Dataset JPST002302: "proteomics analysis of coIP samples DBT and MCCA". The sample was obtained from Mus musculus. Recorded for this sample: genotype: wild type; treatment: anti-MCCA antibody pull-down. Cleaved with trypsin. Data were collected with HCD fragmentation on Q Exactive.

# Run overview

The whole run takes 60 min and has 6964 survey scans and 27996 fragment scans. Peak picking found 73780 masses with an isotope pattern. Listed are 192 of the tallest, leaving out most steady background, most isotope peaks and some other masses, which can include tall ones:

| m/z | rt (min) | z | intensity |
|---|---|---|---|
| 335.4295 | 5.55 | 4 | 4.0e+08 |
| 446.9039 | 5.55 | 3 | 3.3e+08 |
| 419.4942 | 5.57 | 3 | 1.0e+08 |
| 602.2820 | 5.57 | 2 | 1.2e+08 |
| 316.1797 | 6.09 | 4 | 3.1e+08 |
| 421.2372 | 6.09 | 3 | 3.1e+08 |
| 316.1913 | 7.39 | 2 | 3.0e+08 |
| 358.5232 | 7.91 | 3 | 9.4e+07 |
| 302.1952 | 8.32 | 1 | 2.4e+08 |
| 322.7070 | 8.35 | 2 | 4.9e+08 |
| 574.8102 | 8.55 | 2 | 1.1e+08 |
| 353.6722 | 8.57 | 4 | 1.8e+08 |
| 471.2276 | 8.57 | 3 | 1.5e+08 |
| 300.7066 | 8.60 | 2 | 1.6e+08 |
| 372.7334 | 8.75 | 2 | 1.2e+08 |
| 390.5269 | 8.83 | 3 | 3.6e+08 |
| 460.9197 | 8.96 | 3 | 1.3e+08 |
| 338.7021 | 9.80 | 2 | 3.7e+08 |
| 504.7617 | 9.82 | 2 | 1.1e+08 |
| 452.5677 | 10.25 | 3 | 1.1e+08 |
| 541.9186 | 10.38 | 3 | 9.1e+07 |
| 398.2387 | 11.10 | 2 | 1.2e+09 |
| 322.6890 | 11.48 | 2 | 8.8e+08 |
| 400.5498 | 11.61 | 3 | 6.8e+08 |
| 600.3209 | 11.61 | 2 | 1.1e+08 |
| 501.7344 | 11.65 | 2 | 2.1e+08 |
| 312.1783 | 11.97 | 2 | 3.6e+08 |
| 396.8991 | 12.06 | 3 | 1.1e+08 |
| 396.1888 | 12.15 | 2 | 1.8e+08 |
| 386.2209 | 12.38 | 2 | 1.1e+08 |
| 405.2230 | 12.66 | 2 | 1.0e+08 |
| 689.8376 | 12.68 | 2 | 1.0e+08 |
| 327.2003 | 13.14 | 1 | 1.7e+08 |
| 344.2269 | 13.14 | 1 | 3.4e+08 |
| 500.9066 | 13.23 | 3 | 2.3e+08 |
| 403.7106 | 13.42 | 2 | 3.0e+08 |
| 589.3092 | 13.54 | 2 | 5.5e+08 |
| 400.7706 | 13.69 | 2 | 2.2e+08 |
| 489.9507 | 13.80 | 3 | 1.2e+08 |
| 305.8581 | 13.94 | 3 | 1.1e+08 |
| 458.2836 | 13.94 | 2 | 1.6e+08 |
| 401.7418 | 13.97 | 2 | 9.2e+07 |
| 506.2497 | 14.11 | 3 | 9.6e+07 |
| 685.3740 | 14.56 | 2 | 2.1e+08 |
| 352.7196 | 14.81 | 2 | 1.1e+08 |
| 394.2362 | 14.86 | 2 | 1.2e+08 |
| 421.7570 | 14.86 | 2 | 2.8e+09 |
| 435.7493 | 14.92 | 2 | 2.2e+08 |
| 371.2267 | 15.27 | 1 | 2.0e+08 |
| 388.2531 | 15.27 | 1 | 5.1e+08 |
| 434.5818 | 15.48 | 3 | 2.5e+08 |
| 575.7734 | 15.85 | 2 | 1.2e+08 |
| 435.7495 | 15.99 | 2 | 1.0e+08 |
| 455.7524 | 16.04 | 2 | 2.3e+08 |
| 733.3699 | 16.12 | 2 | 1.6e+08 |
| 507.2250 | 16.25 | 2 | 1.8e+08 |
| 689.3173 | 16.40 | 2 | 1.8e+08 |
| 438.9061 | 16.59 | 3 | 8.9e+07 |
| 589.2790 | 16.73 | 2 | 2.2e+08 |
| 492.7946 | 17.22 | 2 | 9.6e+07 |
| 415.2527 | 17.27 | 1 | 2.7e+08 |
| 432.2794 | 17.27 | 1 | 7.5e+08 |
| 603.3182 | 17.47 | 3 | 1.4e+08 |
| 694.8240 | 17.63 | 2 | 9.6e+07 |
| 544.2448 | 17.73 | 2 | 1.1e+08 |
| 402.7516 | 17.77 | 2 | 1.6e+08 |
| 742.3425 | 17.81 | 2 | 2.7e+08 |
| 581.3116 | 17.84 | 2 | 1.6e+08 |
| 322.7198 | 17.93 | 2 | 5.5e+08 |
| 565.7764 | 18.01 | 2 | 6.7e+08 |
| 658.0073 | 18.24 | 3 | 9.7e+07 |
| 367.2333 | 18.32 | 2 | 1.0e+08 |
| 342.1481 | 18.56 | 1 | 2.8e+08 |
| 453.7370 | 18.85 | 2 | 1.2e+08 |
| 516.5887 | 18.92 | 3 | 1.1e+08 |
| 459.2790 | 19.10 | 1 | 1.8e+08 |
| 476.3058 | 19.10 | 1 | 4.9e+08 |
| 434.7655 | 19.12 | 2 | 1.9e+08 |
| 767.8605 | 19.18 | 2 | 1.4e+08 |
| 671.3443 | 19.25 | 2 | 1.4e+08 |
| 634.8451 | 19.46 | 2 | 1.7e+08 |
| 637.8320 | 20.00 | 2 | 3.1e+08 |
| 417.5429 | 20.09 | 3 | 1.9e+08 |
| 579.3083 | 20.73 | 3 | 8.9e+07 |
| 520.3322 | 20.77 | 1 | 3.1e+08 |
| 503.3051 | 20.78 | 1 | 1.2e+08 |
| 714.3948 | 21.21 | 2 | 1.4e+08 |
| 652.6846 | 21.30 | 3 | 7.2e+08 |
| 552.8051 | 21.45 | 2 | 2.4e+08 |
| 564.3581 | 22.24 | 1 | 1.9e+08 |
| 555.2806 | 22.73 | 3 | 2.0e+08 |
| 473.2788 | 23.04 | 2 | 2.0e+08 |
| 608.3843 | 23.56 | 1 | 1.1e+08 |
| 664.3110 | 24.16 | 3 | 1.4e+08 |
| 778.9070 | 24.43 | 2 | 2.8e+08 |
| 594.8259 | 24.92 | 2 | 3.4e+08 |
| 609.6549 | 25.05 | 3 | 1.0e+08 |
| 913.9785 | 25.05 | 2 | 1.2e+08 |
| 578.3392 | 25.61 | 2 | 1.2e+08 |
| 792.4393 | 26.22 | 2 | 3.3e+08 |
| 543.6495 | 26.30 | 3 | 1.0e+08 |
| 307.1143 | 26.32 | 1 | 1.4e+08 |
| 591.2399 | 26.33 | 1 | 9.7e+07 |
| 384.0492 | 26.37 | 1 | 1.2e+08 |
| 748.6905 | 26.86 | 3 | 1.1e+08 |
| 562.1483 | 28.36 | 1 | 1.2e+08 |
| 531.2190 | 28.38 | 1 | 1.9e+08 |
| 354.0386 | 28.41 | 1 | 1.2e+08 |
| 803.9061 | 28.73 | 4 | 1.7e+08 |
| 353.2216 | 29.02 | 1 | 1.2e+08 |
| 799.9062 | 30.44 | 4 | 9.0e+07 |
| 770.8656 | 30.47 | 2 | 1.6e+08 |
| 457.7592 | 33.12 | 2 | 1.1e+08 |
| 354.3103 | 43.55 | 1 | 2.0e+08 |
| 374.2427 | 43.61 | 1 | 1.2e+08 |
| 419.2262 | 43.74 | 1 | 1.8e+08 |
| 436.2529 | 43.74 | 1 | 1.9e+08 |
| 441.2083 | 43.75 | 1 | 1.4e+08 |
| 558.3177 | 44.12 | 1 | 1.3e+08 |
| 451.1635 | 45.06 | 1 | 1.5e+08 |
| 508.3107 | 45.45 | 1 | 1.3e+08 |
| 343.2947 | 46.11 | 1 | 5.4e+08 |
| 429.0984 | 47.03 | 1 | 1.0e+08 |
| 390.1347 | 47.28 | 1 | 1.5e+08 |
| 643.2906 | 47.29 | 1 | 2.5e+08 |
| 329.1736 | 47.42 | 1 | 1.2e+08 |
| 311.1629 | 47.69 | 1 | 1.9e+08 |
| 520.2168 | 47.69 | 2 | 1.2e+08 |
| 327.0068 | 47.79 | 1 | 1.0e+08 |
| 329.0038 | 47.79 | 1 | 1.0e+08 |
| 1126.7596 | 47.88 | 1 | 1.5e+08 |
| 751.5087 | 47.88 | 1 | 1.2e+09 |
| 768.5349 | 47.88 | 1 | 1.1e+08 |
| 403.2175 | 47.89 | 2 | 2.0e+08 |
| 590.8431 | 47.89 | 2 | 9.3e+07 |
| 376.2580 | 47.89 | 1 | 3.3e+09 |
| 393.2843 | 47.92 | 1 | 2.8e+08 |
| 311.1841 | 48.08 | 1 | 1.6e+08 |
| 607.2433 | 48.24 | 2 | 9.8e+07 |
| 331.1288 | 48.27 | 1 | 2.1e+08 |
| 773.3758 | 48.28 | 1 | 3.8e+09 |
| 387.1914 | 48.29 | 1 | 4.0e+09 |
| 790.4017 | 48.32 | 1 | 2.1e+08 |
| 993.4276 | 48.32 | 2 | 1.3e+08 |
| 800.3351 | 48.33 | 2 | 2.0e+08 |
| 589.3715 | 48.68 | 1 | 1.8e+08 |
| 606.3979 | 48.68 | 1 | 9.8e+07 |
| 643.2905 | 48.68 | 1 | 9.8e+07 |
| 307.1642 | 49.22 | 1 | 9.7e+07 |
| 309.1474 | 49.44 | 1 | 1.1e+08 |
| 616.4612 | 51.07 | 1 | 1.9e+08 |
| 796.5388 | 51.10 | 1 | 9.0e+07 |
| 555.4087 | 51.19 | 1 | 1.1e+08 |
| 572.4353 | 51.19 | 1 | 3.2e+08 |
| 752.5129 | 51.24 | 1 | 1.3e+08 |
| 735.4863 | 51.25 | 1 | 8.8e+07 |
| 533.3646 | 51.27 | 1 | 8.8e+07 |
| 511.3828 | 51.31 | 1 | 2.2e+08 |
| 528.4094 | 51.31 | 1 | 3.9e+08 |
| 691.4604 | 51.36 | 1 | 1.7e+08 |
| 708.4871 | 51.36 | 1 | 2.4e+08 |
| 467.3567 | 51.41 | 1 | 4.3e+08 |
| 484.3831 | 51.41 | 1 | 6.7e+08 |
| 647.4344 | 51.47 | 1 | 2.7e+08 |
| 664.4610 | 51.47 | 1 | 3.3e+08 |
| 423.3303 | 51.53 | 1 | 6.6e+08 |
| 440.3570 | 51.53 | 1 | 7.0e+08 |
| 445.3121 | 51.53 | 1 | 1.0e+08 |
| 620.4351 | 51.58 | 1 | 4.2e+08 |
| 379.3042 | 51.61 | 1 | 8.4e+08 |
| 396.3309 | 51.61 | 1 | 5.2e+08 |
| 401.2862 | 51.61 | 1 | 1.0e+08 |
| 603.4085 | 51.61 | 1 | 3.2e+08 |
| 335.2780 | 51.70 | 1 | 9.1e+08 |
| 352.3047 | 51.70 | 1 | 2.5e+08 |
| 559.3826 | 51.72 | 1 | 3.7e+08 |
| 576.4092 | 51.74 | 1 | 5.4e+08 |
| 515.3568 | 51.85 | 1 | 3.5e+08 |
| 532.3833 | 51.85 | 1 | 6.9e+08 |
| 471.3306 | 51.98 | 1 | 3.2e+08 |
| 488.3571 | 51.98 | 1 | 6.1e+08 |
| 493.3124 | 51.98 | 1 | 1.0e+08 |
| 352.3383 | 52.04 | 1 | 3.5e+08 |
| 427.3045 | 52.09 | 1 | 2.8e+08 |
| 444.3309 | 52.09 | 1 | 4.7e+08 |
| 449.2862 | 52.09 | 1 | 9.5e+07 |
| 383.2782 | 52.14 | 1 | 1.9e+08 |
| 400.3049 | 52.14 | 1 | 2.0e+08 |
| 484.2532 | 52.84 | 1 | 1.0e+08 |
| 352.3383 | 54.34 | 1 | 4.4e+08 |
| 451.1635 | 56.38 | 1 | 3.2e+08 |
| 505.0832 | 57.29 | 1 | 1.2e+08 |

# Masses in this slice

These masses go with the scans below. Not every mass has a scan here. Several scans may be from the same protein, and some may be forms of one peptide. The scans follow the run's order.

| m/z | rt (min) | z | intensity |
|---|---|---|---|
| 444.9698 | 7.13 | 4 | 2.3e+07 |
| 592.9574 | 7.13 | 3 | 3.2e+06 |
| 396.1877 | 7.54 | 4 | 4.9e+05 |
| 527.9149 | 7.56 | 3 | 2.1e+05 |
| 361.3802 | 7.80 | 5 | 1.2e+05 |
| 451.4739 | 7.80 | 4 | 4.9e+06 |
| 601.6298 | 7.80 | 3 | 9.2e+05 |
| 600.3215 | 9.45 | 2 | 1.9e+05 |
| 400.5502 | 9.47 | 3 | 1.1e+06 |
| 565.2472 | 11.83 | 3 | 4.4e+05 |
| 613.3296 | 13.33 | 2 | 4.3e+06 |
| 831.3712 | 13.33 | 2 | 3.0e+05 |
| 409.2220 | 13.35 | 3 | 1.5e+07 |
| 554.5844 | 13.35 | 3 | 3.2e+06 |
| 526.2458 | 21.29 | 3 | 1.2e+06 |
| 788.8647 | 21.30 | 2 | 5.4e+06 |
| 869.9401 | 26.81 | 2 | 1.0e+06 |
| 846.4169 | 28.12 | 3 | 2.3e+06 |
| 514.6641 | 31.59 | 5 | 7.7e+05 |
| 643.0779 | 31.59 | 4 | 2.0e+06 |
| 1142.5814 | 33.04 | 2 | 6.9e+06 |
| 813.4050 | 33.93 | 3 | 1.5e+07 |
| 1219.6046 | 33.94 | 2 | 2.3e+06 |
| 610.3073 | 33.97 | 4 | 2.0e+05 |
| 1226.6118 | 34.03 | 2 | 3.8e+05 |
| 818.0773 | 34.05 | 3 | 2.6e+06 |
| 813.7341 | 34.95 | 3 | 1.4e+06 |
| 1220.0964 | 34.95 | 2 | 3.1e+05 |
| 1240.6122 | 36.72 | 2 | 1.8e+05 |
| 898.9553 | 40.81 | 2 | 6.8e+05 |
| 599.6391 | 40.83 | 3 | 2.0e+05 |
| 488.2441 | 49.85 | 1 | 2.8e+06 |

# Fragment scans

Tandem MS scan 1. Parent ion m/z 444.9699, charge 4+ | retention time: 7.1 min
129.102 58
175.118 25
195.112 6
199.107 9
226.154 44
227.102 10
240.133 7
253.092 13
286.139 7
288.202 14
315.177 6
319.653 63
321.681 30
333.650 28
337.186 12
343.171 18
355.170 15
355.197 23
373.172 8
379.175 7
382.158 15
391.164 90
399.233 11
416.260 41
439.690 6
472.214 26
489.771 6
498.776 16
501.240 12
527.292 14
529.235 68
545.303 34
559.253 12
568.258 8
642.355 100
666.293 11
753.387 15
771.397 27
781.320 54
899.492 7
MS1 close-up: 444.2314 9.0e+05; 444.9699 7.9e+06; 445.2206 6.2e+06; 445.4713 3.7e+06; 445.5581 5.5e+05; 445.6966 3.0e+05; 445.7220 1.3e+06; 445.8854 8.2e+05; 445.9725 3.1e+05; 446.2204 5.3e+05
Ion assignments:
175.118,y(1)
288.202,y(2)
416.260,y(3)
545.303,y(4)
642.355,y(5)
321.681,y(5)++
771.397,y(6)
899.492,y(7)
498.776,y(8)++
343.171,b(3)
472.214,b(4)
529.235,b(5)
666.293,b(6)
333.650,b(6)++
781.320,b(7)
391.164,b(7)++
439.690,b(8)++
568.258,b(10)++
379.175,b(10)+++
399.233,y(3)-NH3
527.292,y(4)-H2O
753.387,y(6)-H2O
489.771,y(8)-H2O++
382.158,b(7)-H2O++
559.253,b(10)-H2O++
315.177,a(3)
501.240,a(5)
199.107,internal EP-CO
226.154,internal PK
227.102,internal EP
253.092,internal HD
337.186,internal PKE-H2O
355.197,internal PKE
Candidate: RGEEGHDPKEPEQLR (99%)
Source protein: Heterogeneous nuclear ribonucleoprotein A3 (Hnrnpa3, Q8BG05)

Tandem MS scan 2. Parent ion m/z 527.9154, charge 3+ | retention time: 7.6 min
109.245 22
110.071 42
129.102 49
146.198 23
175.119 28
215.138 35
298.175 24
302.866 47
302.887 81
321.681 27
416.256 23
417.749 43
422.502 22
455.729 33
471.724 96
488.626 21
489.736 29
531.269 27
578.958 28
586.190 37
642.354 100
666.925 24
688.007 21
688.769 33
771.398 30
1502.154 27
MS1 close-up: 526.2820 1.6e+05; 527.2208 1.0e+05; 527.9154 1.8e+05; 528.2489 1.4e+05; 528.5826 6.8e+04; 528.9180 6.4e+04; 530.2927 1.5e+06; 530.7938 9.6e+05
Ion assignments:
175.119,y(1)
416.256,y(3)
642.354,y(5)
321.681,y(5)++
771.398,y(6)
586.190,b(5)
110.071,imm H
Candidate: M[+15.9949]EGHDPKEPEQLR (90%)
Source protein: a variant or close relative of Heterogeneous nuclear ribonucleoprotein A3 (Hnrnpa3, Q8BG05)

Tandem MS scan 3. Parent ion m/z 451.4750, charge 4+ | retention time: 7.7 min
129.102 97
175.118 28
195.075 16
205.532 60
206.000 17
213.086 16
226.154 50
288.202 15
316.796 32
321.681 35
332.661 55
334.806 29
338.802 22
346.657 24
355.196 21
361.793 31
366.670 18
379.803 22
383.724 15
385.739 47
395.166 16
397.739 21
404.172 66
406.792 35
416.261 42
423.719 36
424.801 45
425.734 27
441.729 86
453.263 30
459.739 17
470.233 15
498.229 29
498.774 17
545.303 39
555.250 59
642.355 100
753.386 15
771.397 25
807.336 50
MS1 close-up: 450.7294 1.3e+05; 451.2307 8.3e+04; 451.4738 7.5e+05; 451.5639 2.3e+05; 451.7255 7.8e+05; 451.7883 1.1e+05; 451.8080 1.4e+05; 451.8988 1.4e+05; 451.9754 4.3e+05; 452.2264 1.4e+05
Compared with scan 1, the neutral mass is about 26.02 Da heavier. The peaks in common include scan 1's y(1), y(2), y(3), y(4), y(5), y(5)++, y(6) and y(8)++. Shifted by that mass, divided by the ion's charge: scan 1's b(4) to 498.229, b(5) to 555.250, b(6)++ to 346.657, b(7) to 807.336, b(7)++ to 404.172.
Ion assignments:
175.118,y(1)
288.202,y(2)
416.261,y(3)
545.303,y(4)
642.355,y(5)
321.681,y(5)++
771.397,y(6)
498.774,y(8)++
498.229,b(4)
555.250,b(5)
346.657,b(6)++
807.336,b(7)
404.172,b(7)++
753.386,y(6)-H2O
395.166,b(7)-H2O++
470.233,a(4)
213.086,internal DP
226.154,internal PK
355.196,internal PKE
Candidate: [+26.0157]-RGEEGHDPKEPEQLR (85%)
Source protein: Heterogeneous nuclear ribonucleoprotein A3 (Hnrnpa3, Q8BG05)

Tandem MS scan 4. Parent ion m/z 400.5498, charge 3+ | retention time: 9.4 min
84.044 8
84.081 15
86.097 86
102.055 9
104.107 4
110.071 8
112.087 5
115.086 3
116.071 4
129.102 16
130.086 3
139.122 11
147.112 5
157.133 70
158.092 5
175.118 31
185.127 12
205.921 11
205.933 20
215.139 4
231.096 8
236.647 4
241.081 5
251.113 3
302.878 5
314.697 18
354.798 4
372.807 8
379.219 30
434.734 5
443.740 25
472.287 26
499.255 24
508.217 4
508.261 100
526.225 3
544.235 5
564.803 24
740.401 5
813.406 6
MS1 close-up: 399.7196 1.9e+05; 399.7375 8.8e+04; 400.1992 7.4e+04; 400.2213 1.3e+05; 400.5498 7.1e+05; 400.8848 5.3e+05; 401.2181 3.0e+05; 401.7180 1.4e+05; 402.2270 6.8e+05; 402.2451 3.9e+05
Ion assignments:
175.118,y(1)
472.287,y(4)
236.647,y(4)++
314.697,y(5)++
379.219,y(6)++
443.740,y(7)++
508.261,y(8)++
564.803,y(9)++
185.127,b(2)
158.092,y(1)-NH3
740.401,y(6)-NH3
434.734,y(7)-H2O++
499.255,y(8)-H2O++
157.133,a(2)
544.235,internal EEER
84.044,imm E-H2O
86.097,imm L/I
102.055,imm E
112.087,imm R-NH3
Candidate: ALEEERPSLR (99%)
Source protein: Ribonuclease inhibitor (Rnh1, Q91VI7)

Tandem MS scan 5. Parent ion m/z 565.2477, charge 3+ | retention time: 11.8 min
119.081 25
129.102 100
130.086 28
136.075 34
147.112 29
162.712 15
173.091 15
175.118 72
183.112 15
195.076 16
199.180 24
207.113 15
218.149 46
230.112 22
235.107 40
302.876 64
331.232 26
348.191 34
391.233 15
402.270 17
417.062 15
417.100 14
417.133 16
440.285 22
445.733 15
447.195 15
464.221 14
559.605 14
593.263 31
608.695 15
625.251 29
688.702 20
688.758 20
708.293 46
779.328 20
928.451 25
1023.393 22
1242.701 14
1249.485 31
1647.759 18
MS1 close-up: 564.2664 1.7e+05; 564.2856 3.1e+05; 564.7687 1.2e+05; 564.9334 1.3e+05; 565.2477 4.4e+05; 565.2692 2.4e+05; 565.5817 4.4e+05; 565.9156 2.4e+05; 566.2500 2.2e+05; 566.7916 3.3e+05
Ion assignments:
175.118,y(1)
464.221,y(3)
593.263,y(4)
708.293,y(5)
779.328,y(6)
1023.393,y(8)
1249.485,y(10)
625.251,y(10)++
230.112,b(2)
447.195,y(3)-NH3
Candidate: TQSKPEDEADEW[+31.9898]AR (85%)
Source protein: LIM domain-binding protein 3 (Ldb3, Q9JKS4)

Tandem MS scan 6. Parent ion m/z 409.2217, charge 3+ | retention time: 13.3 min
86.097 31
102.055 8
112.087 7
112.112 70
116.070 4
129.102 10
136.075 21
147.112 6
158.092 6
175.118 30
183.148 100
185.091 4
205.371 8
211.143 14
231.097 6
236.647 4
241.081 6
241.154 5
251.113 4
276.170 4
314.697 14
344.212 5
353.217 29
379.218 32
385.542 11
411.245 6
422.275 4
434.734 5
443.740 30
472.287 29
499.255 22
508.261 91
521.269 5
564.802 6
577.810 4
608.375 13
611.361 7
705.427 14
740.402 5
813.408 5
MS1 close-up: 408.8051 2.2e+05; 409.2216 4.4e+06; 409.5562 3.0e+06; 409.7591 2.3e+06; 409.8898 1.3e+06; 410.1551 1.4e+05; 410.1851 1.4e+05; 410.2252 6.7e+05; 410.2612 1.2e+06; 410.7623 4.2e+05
Compared with scan 4, this peptide measures about 26.02 Da heavier. Shared peaks include scan 4's y(1), y(4), y(4)++, y(5)++, y(6)++, y(7)++, y(8)++ and y(9)++. Moved by the same mass: that scan's b(2) to 211.143.
Ion assignments:
175.118,y(1)
472.287,y(4)
236.647,y(4)++
314.697,y(5)++
379.218,y(6)++
443.740,y(7)++
508.261,y(8)++
564.802,y(9)++
211.143,b(2)
158.092,y(1)-NH3
611.361,y(5)-NH3
740.402,y(6)-NH3
434.734,y(7)-H2O++
499.255,y(8)-H2O++
183.148,a(2)
185.091,internal PS
86.097,imm L/I
102.055,imm E
112.087,imm R-NH3
Candidate: [+26.0157]-ALEEERPSLR (85%)
Source protein: Ribonuclease inhibitor (Rnh1, Q91VI7)

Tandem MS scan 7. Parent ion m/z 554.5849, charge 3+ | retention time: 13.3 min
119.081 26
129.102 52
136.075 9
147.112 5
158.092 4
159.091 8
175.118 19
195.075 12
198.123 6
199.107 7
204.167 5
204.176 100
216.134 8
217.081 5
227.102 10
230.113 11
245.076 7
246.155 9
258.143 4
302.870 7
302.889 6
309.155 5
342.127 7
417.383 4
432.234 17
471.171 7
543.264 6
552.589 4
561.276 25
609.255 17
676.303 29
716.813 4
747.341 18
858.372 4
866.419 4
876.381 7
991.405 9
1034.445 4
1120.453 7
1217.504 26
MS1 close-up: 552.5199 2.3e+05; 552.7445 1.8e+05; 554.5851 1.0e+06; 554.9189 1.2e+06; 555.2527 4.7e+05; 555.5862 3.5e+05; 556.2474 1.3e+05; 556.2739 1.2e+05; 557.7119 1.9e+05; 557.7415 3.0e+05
Against scan 5, this peptide measures about 31.99 Da lighter. Recurring here: scan 5's b(2) and y(1). Moved by the same mass: scan 5's y(3) to 432.234, y(4) to 561.276, y(5) to 676.303, y(6) to 747.341, y(8) to 991.405.
Ion assignments:
175.118,y(1)
246.155,y(2)
432.234,y(3)
561.276,y(4)
676.303,y(5)
747.341,y(6)
876.381,y(7)
991.405,y(8)
1120.453,y(9)
1217.504,y(10)
609.255,y(10)++
716.813,y(12)++
230.113,b(2)
158.092,y(1)-NH3
543.264,y(4)-H2O
858.372,y(7)-H2O
198.123,internal SK-H2O
199.107,internal PE-CO
216.134,internal SK
217.081,internal ED-CO
227.102,internal PE
245.076,internal ED
342.127,internal PED
471.171,internal PEDE
159.091,imm W
Candidate: TQSKPEDEADEWAR (99%)
Source protein: LIM domain-binding protein 3 (Ldb3, Q9JKS4)

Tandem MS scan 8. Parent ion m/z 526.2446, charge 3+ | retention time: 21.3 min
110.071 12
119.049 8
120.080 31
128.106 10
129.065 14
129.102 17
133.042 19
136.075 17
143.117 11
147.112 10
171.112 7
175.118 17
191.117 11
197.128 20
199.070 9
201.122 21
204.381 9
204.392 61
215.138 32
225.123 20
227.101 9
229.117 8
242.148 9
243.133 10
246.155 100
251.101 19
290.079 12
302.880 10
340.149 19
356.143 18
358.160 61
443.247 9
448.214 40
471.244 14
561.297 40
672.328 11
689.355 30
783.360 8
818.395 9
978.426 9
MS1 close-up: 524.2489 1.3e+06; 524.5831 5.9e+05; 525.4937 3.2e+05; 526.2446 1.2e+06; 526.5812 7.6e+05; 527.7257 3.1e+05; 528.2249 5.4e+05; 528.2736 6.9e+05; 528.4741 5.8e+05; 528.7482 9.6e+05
Ion assignments:
175.118,y(1)
246.155,y(2)
448.214,y(4)
561.297,y(5)
689.355,y(6)
818.395,y(7)
978.426,y(8)
243.133,b(2)
358.160,b(3)
471.244,b(4)
672.328,y(6)-NH3
225.123,b(2)-H2O
340.149,b(3)-H2O
215.138,a(2)
443.247,a(4)
201.122,internal LS
229.117,internal LD
242.148,internal IQ
290.079,internal C[+57.0215]E
133.042,imm C(cam)
Candidate: [+42.0106]-SLDIQC[+57.0215]EQLSDAR (99%)
Source protein: Ribonuclease inhibitor (Rnh1, Q91VI7)

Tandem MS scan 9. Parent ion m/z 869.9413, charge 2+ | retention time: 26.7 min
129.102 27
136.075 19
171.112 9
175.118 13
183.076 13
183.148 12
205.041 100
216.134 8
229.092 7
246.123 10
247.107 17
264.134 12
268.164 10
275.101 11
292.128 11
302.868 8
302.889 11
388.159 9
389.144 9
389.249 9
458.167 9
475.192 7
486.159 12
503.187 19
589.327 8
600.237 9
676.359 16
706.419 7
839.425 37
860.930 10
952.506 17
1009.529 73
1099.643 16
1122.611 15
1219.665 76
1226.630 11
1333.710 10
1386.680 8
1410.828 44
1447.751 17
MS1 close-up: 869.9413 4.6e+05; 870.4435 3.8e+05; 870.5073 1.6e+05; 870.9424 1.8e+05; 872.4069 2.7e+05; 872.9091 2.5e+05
Ion assignments:
175.118,y(1)
389.249,y(3)
589.327,y(5)
676.359,y(6)
839.425,y(7)
952.506,y(8)
1009.529,y(9)
1122.611,y(10)
1219.665,y(11)
1333.710,y(12)
1447.751,y(13)
292.128,b(2)
275.101,b(2)-NH3
388.159,b(3)-H2O
389.144,b(3)-NH3
503.187,b(4)-NH3
600.237,b(5)-NH3
264.134,a(2)
860.930,parent-H2O++
171.112,internal IG
229.092,internal NN
268.164,internal PIG
136.075,imm Y
Candidate: QYNNPIGLYSAETLR (99%)
Source protein: LIM domain-binding protein 3 (Ldb3, Q9JKS4)

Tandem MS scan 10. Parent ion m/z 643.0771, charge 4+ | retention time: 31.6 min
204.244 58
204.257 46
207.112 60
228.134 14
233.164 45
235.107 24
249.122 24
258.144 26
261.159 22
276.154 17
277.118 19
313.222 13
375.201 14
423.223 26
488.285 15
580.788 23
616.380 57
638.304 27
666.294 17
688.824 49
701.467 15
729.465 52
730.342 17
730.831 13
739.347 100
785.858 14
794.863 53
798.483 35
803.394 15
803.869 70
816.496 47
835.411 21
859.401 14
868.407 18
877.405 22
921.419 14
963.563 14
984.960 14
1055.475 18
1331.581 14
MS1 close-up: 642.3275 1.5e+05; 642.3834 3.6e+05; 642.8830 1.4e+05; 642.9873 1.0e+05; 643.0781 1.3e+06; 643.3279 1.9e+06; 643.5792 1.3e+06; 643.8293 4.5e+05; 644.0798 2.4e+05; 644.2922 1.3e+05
Ion assignments:
276.154,y(2)
423.223,y(3)
580.788,y(9)++
638.304,y(10)++
688.824,y(11)++
739.347,y(12)++
803.869,y(13)++
877.405,y(14)++
616.380,b(6)
729.465,b(7)
816.496,b(8)
963.563,b(9)
258.144,y(2)-H2O
730.342,y(12)-H2O++
730.831,y(12)-NH3++
794.863,y(13)-H2O++
798.483,b(8)-H2O
701.467,a(7)
207.112,internal SF-CO
228.134,internal IGG
233.164,internal LF-CO
235.107,internal SF
249.122,internal FE-CO
261.159,internal LF
277.118,internal FE
375.201,internal FIGG
Candidate: KLFIGGLSFETTDDSLREHFEK (90%)
Source protein: Heterogeneous nuclear ribonucleoprotein A3 (Hnrnpa3, Q8BG05)

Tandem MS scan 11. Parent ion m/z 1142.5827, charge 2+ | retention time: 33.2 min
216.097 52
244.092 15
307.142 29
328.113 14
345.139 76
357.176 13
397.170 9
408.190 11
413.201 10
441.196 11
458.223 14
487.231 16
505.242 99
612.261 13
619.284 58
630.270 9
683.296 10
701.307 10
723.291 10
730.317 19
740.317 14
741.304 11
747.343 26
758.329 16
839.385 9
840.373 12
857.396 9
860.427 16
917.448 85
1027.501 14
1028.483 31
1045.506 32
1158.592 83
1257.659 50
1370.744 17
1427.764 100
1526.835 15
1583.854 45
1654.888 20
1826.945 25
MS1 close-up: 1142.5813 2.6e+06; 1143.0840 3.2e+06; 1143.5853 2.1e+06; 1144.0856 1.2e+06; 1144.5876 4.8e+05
Ion assignments: no assignments
Candidate: unassigned

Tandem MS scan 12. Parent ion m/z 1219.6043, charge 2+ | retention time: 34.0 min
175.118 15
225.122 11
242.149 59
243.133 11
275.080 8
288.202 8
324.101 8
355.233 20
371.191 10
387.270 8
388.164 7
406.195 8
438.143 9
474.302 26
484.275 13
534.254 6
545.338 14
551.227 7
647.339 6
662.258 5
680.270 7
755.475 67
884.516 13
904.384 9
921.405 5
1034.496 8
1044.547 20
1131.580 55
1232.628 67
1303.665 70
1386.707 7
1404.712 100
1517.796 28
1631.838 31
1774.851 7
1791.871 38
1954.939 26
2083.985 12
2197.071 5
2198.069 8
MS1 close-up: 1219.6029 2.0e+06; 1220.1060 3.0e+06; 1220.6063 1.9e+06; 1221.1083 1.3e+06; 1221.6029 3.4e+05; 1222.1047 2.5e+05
Ion assignments:
175.118,y(1)
288.202,y(2)
387.270,y(3)
474.302,y(4)
545.338,y(5)
755.475,y(7)
884.516,y(8)
1044.547,y(9)
1131.580,y(10)
1232.628,y(11)
1303.665,y(12)
1404.712,y(13)
1517.796,y(14)
1631.838,y(15)
1791.871,y(16)
1954.939,y(17)
2083.985,y(18)
2197.071,y(19)
242.149,b(2)
355.233,b(3)
484.275,b(4)
647.339,b(5)
921.405,b(7)
1034.496,b(8)
1386.707,y(13)-H2O
1774.851,y(16)-NH3
225.122,b(2)-NH3
904.384,b(7)-NH3
243.133,internal LE
275.080,internal C[+57.0215]N
324.101,internal YC[+57.0215]
371.191,internal QLE
388.164,internal C[+57.0215]NL
406.195,internal LEY
438.143,internal YC[+57.0215]N
534.254,internal QLEY
551.227,internal YC[+57.0215]NL
2198.069,y(19) isotope
Candidate: LQLEYC[+57.0215]NLTATSC[+57.0215]EPLASVLR (99%)
Source protein: Ribonuclease inhibitor (Rnh1, Q91VI7)

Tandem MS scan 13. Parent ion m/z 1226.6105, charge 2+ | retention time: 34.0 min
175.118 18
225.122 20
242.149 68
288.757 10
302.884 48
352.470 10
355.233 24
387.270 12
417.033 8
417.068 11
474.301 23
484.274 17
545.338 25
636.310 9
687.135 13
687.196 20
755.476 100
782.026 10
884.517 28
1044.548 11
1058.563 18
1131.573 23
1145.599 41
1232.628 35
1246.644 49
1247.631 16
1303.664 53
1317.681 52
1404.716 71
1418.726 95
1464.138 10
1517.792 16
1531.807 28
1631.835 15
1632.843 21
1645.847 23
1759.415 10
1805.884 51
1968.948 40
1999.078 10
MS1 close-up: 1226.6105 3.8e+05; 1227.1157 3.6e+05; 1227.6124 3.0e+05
Compared with scan 12, this peptide measures about 14.01 Da heavier. The peaks in common include scan 12's b(3), b(4), y(1), y(3), y(4), y(5), y(7) and y(8). Shifted by that mass: that scan's y(9) to 1058.563, y(10) to 1145.599, y(11) to 1246.644, y(12) to 1317.681, y(13) to 1418.726.
Ion assignments:
175.118,y(1)
387.270,y(3)
474.301,y(4)
545.338,y(5)
755.476,y(7)
884.517,y(8)
1058.563,y(9)
1145.599,y(10)
1246.644,y(11)
1317.681,y(12)
1418.726,y(13)
1531.807,y(14)
1645.847,y(15)
1805.884,y(16)
1968.948,y(17)
242.149,b(2)
355.233,b(3)
484.274,b(4)
225.122,b(2)-NH3
Candidate: LQLEYC[+57.0215]NLTATSC[+71.0371]EPLASVLR (90%)
Source protein: Ribonuclease inhibitor (Rnh1, Q91VI7)

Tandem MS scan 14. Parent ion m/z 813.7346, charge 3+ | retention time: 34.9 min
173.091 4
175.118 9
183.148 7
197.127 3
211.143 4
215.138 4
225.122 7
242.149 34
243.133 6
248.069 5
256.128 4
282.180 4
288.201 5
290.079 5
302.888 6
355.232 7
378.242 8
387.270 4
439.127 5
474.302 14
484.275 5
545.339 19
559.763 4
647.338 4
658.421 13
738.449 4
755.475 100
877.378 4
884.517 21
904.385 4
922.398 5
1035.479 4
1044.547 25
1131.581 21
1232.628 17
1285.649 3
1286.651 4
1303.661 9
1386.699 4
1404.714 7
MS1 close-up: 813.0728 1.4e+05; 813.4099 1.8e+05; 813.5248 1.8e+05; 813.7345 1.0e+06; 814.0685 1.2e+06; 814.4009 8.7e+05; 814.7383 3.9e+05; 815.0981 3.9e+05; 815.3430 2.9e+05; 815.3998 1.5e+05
Compared with scan 12, the neutral mass is about 0.99 Da heavier. Shared peaks include scan 12's y(5), y(7), y(8), y(9), y(10), y(11), y(12) and y(13). Moved by the same mass: that scan's b(7) to 922.398, b(8) to 1035.479.
Ion assignments:
175.118,y(1)
288.201,y(2)
387.270,y(3)
474.302,y(4)
545.339,y(5)
658.421,y(6)
755.475,y(7)
378.242,y(7)++
884.517,y(8)
1044.547,y(9)
1131.581,y(10)
1232.628,y(11)
1303.661,y(12)
1404.714,y(13)
242.149,b(2)
355.232,b(3)
484.275,b(4)
647.338,b(5)
922.398,b(7)
1035.479,b(8)
738.449,y(7)-NH3
1285.649,y(12)-H2O
1386.699,y(13)-H2O
225.122,b(2)-NH3
904.385,b(7)-H2O
173.091,internal TA
183.148,internal PL-CO
197.127,internal LT-H2O
211.143,internal PL
215.138,internal LT
243.133,internal LE
248.069,internal SC[+57.0215]
282.180,internal PLA
290.079,internal C[+57.0215]E
439.127,internal YC[+57.0215]N[+0.9840]
1286.651,y(12)-H2O isotope
Candidate: LQLEYC[+57.0215]N[+0.9840]LTATSC[+57.0215]EPLASVLR (99%)
Source protein: Ribonuclease inhibitor (Rnh1, Q91VI7)

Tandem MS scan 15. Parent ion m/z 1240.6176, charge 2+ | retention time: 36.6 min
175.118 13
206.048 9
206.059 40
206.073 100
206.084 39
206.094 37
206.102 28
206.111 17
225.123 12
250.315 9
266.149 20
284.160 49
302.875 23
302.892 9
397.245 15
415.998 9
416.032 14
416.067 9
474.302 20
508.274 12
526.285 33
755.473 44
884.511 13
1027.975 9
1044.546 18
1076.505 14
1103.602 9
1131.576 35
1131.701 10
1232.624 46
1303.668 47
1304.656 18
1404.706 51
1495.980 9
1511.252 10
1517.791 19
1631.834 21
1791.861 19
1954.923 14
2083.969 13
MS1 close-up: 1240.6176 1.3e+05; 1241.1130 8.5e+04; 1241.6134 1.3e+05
Compared with scan 12, the neutral mass is about 42.03 Da heavier. The peaks in common include scan 12's y(11), y(12), y(13), y(14), y(15), y(16), y(17) and y(18). Shifted by that mass: that scan's b(8) to 1076.505.
Ion assignments:
175.118,y(1)
474.302,y(4)
755.473,y(7)
884.511,y(8)
1044.546,y(9)
1131.576,y(10)
1232.624,y(11)
1303.668,y(12)
1404.706,y(13)
1517.791,y(14)
1631.834,y(15)
1791.861,y(16)
1954.923,y(17)
2083.969,y(18)
284.160,b(2)
397.245,b(3)
526.285,b(4)
1076.505,b(8)
266.149,b(2)-H2O
508.274,b(4)-H2O
Candidate: [+42.0106]-LQLEYC[+57.0215]NLTATSC[+57.0215]EPLASVLR (60%)
Source protein: Ribonuclease inhibitor (Rnh1, Q91VI7), if the peptide is right

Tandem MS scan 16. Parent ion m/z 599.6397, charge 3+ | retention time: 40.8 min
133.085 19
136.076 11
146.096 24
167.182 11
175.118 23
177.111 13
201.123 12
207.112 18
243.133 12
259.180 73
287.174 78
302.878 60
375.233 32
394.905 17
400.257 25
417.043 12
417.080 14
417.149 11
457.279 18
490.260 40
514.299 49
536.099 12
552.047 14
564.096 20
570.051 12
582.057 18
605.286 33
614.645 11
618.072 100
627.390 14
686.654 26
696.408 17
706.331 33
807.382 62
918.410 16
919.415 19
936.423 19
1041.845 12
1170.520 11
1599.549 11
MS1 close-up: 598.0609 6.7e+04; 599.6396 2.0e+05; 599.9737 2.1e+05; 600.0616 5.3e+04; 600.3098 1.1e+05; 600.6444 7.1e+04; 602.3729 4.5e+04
Ion assignments:
175.118,y(1)
375.233,y(3)
490.260,y(4)
605.286,y(5)
706.331,y(6)
807.382,y(7)
936.423,y(8)
1170.520,y(10)
287.174,b(2)
400.257,b(3)
457.279,b(4)
514.299,b(5)
627.390,b(6)
918.410,y(8)-H2O
696.408,b(7)-H2O
259.180,a(2)
201.123,internal LS
919.415,y(8)-H2O isotope
Candidate: [+26.0157]-LFIGGLSFETTDDSLR (90%)
Source protein: Heterogeneous nuclear ribonucleoprotein A3 (Hnrnpa3, Q8BG05)

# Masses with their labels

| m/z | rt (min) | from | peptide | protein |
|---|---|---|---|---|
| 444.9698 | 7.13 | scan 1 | RGEEGHDPKEPEQLR | Hnrnpa3 |
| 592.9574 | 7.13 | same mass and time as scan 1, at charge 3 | RGEEGHDPKEPEQLR | Hnrnpa3 |
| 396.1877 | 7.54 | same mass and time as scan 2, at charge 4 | M[+15.9949]EGHDPKEPEQLR | a variant or close relative of Hnrnpa3 |
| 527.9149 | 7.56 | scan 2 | M[+15.9949]EGHDPKEPEQLR | a variant or close relative of Hnrnpa3 |
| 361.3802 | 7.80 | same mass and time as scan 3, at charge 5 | [+26.0157]-RGEEGHDPKEPEQLR | Hnrnpa3 |
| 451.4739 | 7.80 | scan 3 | [+26.0157]-RGEEGHDPKEPEQLR | Hnrnpa3 |
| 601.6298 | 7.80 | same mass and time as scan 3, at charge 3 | [+26.0157]-RGEEGHDPKEPEQLR | Hnrnpa3 |
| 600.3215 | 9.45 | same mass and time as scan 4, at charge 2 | ALEEERPSLR | Rnh1 |
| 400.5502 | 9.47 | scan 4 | ALEEERPSLR | Rnh1 |
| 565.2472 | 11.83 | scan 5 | TQSKPEDEADEW[+31.9898]AR | Ldb3 |
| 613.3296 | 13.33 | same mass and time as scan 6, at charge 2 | [+26.0157]-ALEEERPSLR | Rnh1 |
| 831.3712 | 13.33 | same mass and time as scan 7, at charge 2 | TQSKPEDEADEWAR | Ldb3 |
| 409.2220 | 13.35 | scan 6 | [+26.0157]-ALEEERPSLR | Rnh1 |
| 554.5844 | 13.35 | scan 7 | TQSKPEDEADEWAR | Ldb3 |
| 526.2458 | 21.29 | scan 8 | [+42.0106]-SLDIQC[+57.0215]EQLSDAR | Rnh1 |
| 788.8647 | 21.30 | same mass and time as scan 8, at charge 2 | [+42.0106]-SLDIQC[+57.0215]EQLSDAR | Rnh1 |
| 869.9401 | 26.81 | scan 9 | QYNNPIGLYSAETLR | Ldb3 |
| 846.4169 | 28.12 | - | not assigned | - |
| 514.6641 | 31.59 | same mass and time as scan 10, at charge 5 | KLFIGGLSFETTDDSLREHFEK | Hnrnpa3 |
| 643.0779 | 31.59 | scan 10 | KLFIGGLSFETTDDSLREHFEK | Hnrnpa3 |
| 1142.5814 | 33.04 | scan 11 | not assigned | - |
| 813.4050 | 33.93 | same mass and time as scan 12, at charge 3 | LQLEYC[+57.0215]NLTATSC[+57.0215]EPLASVLR | Rnh1 |
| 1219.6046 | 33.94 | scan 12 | LQLEYC[+57.0215]NLTATSC[+57.0215]EPLASVLR | Rnh1 |
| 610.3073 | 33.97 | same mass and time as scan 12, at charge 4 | LQLEYC[+57.0215]NLTATSC[+57.0215]EPLASVLR | Rnh1 |
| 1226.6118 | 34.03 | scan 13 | LQLEYC[+57.0215]NLTATSC[+71.0371]EPLASVLR | Rnh1 |
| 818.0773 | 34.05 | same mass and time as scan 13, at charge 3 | LQLEYC[+57.0215]NLTATSC[+71.0371]EPLASVLR | Rnh1 |
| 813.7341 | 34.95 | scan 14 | LQLEYC[+57.0215]N[+0.9840]LTATSC[+57.0215]EPLASVLR | Rnh1 |
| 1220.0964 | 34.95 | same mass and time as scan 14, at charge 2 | LQLEYC[+57.0215]N[+0.9840]LTATSC[+57.0215]EPLASVLR | Rnh1 |
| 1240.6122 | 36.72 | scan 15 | [+42.0106]-LQLEYC[+57.0215]NLTATSC[+57.0215]EPLASVLR (uncertain) | Rnh1, if the peptide is right |
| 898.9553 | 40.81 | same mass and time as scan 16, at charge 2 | [+26.0157]-LFIGGLSFETTDDSLR | Hnrnpa3 |
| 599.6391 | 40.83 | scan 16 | [+26.0157]-LFIGGLSFETTDDSLR | Hnrnpa3 |
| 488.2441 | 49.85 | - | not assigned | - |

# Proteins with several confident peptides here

- Scans 1, 2, 3, 10 and 16: 4 peptides of Heterogeneous nuclear ribonucleoprotein A3 (Hnrnpa3, Q8BG05) or of its close relatives.
- Scans 4, 6, 8, 12, 13 and 14: 3 peptides of Ribonuclease inhibitor (Rnh1, Q91VI7). These scans cover residues 2-14, 142-162 and 444-453 of its 456 residues. Scan 15 may belong here too.
- Scans 5, 7 and 9: 2 peptides of LIM domain-binding protein 3 (Ldb3, Q9JKS4). These scans cover residues 191-205 and 249-262 of its 723 residues.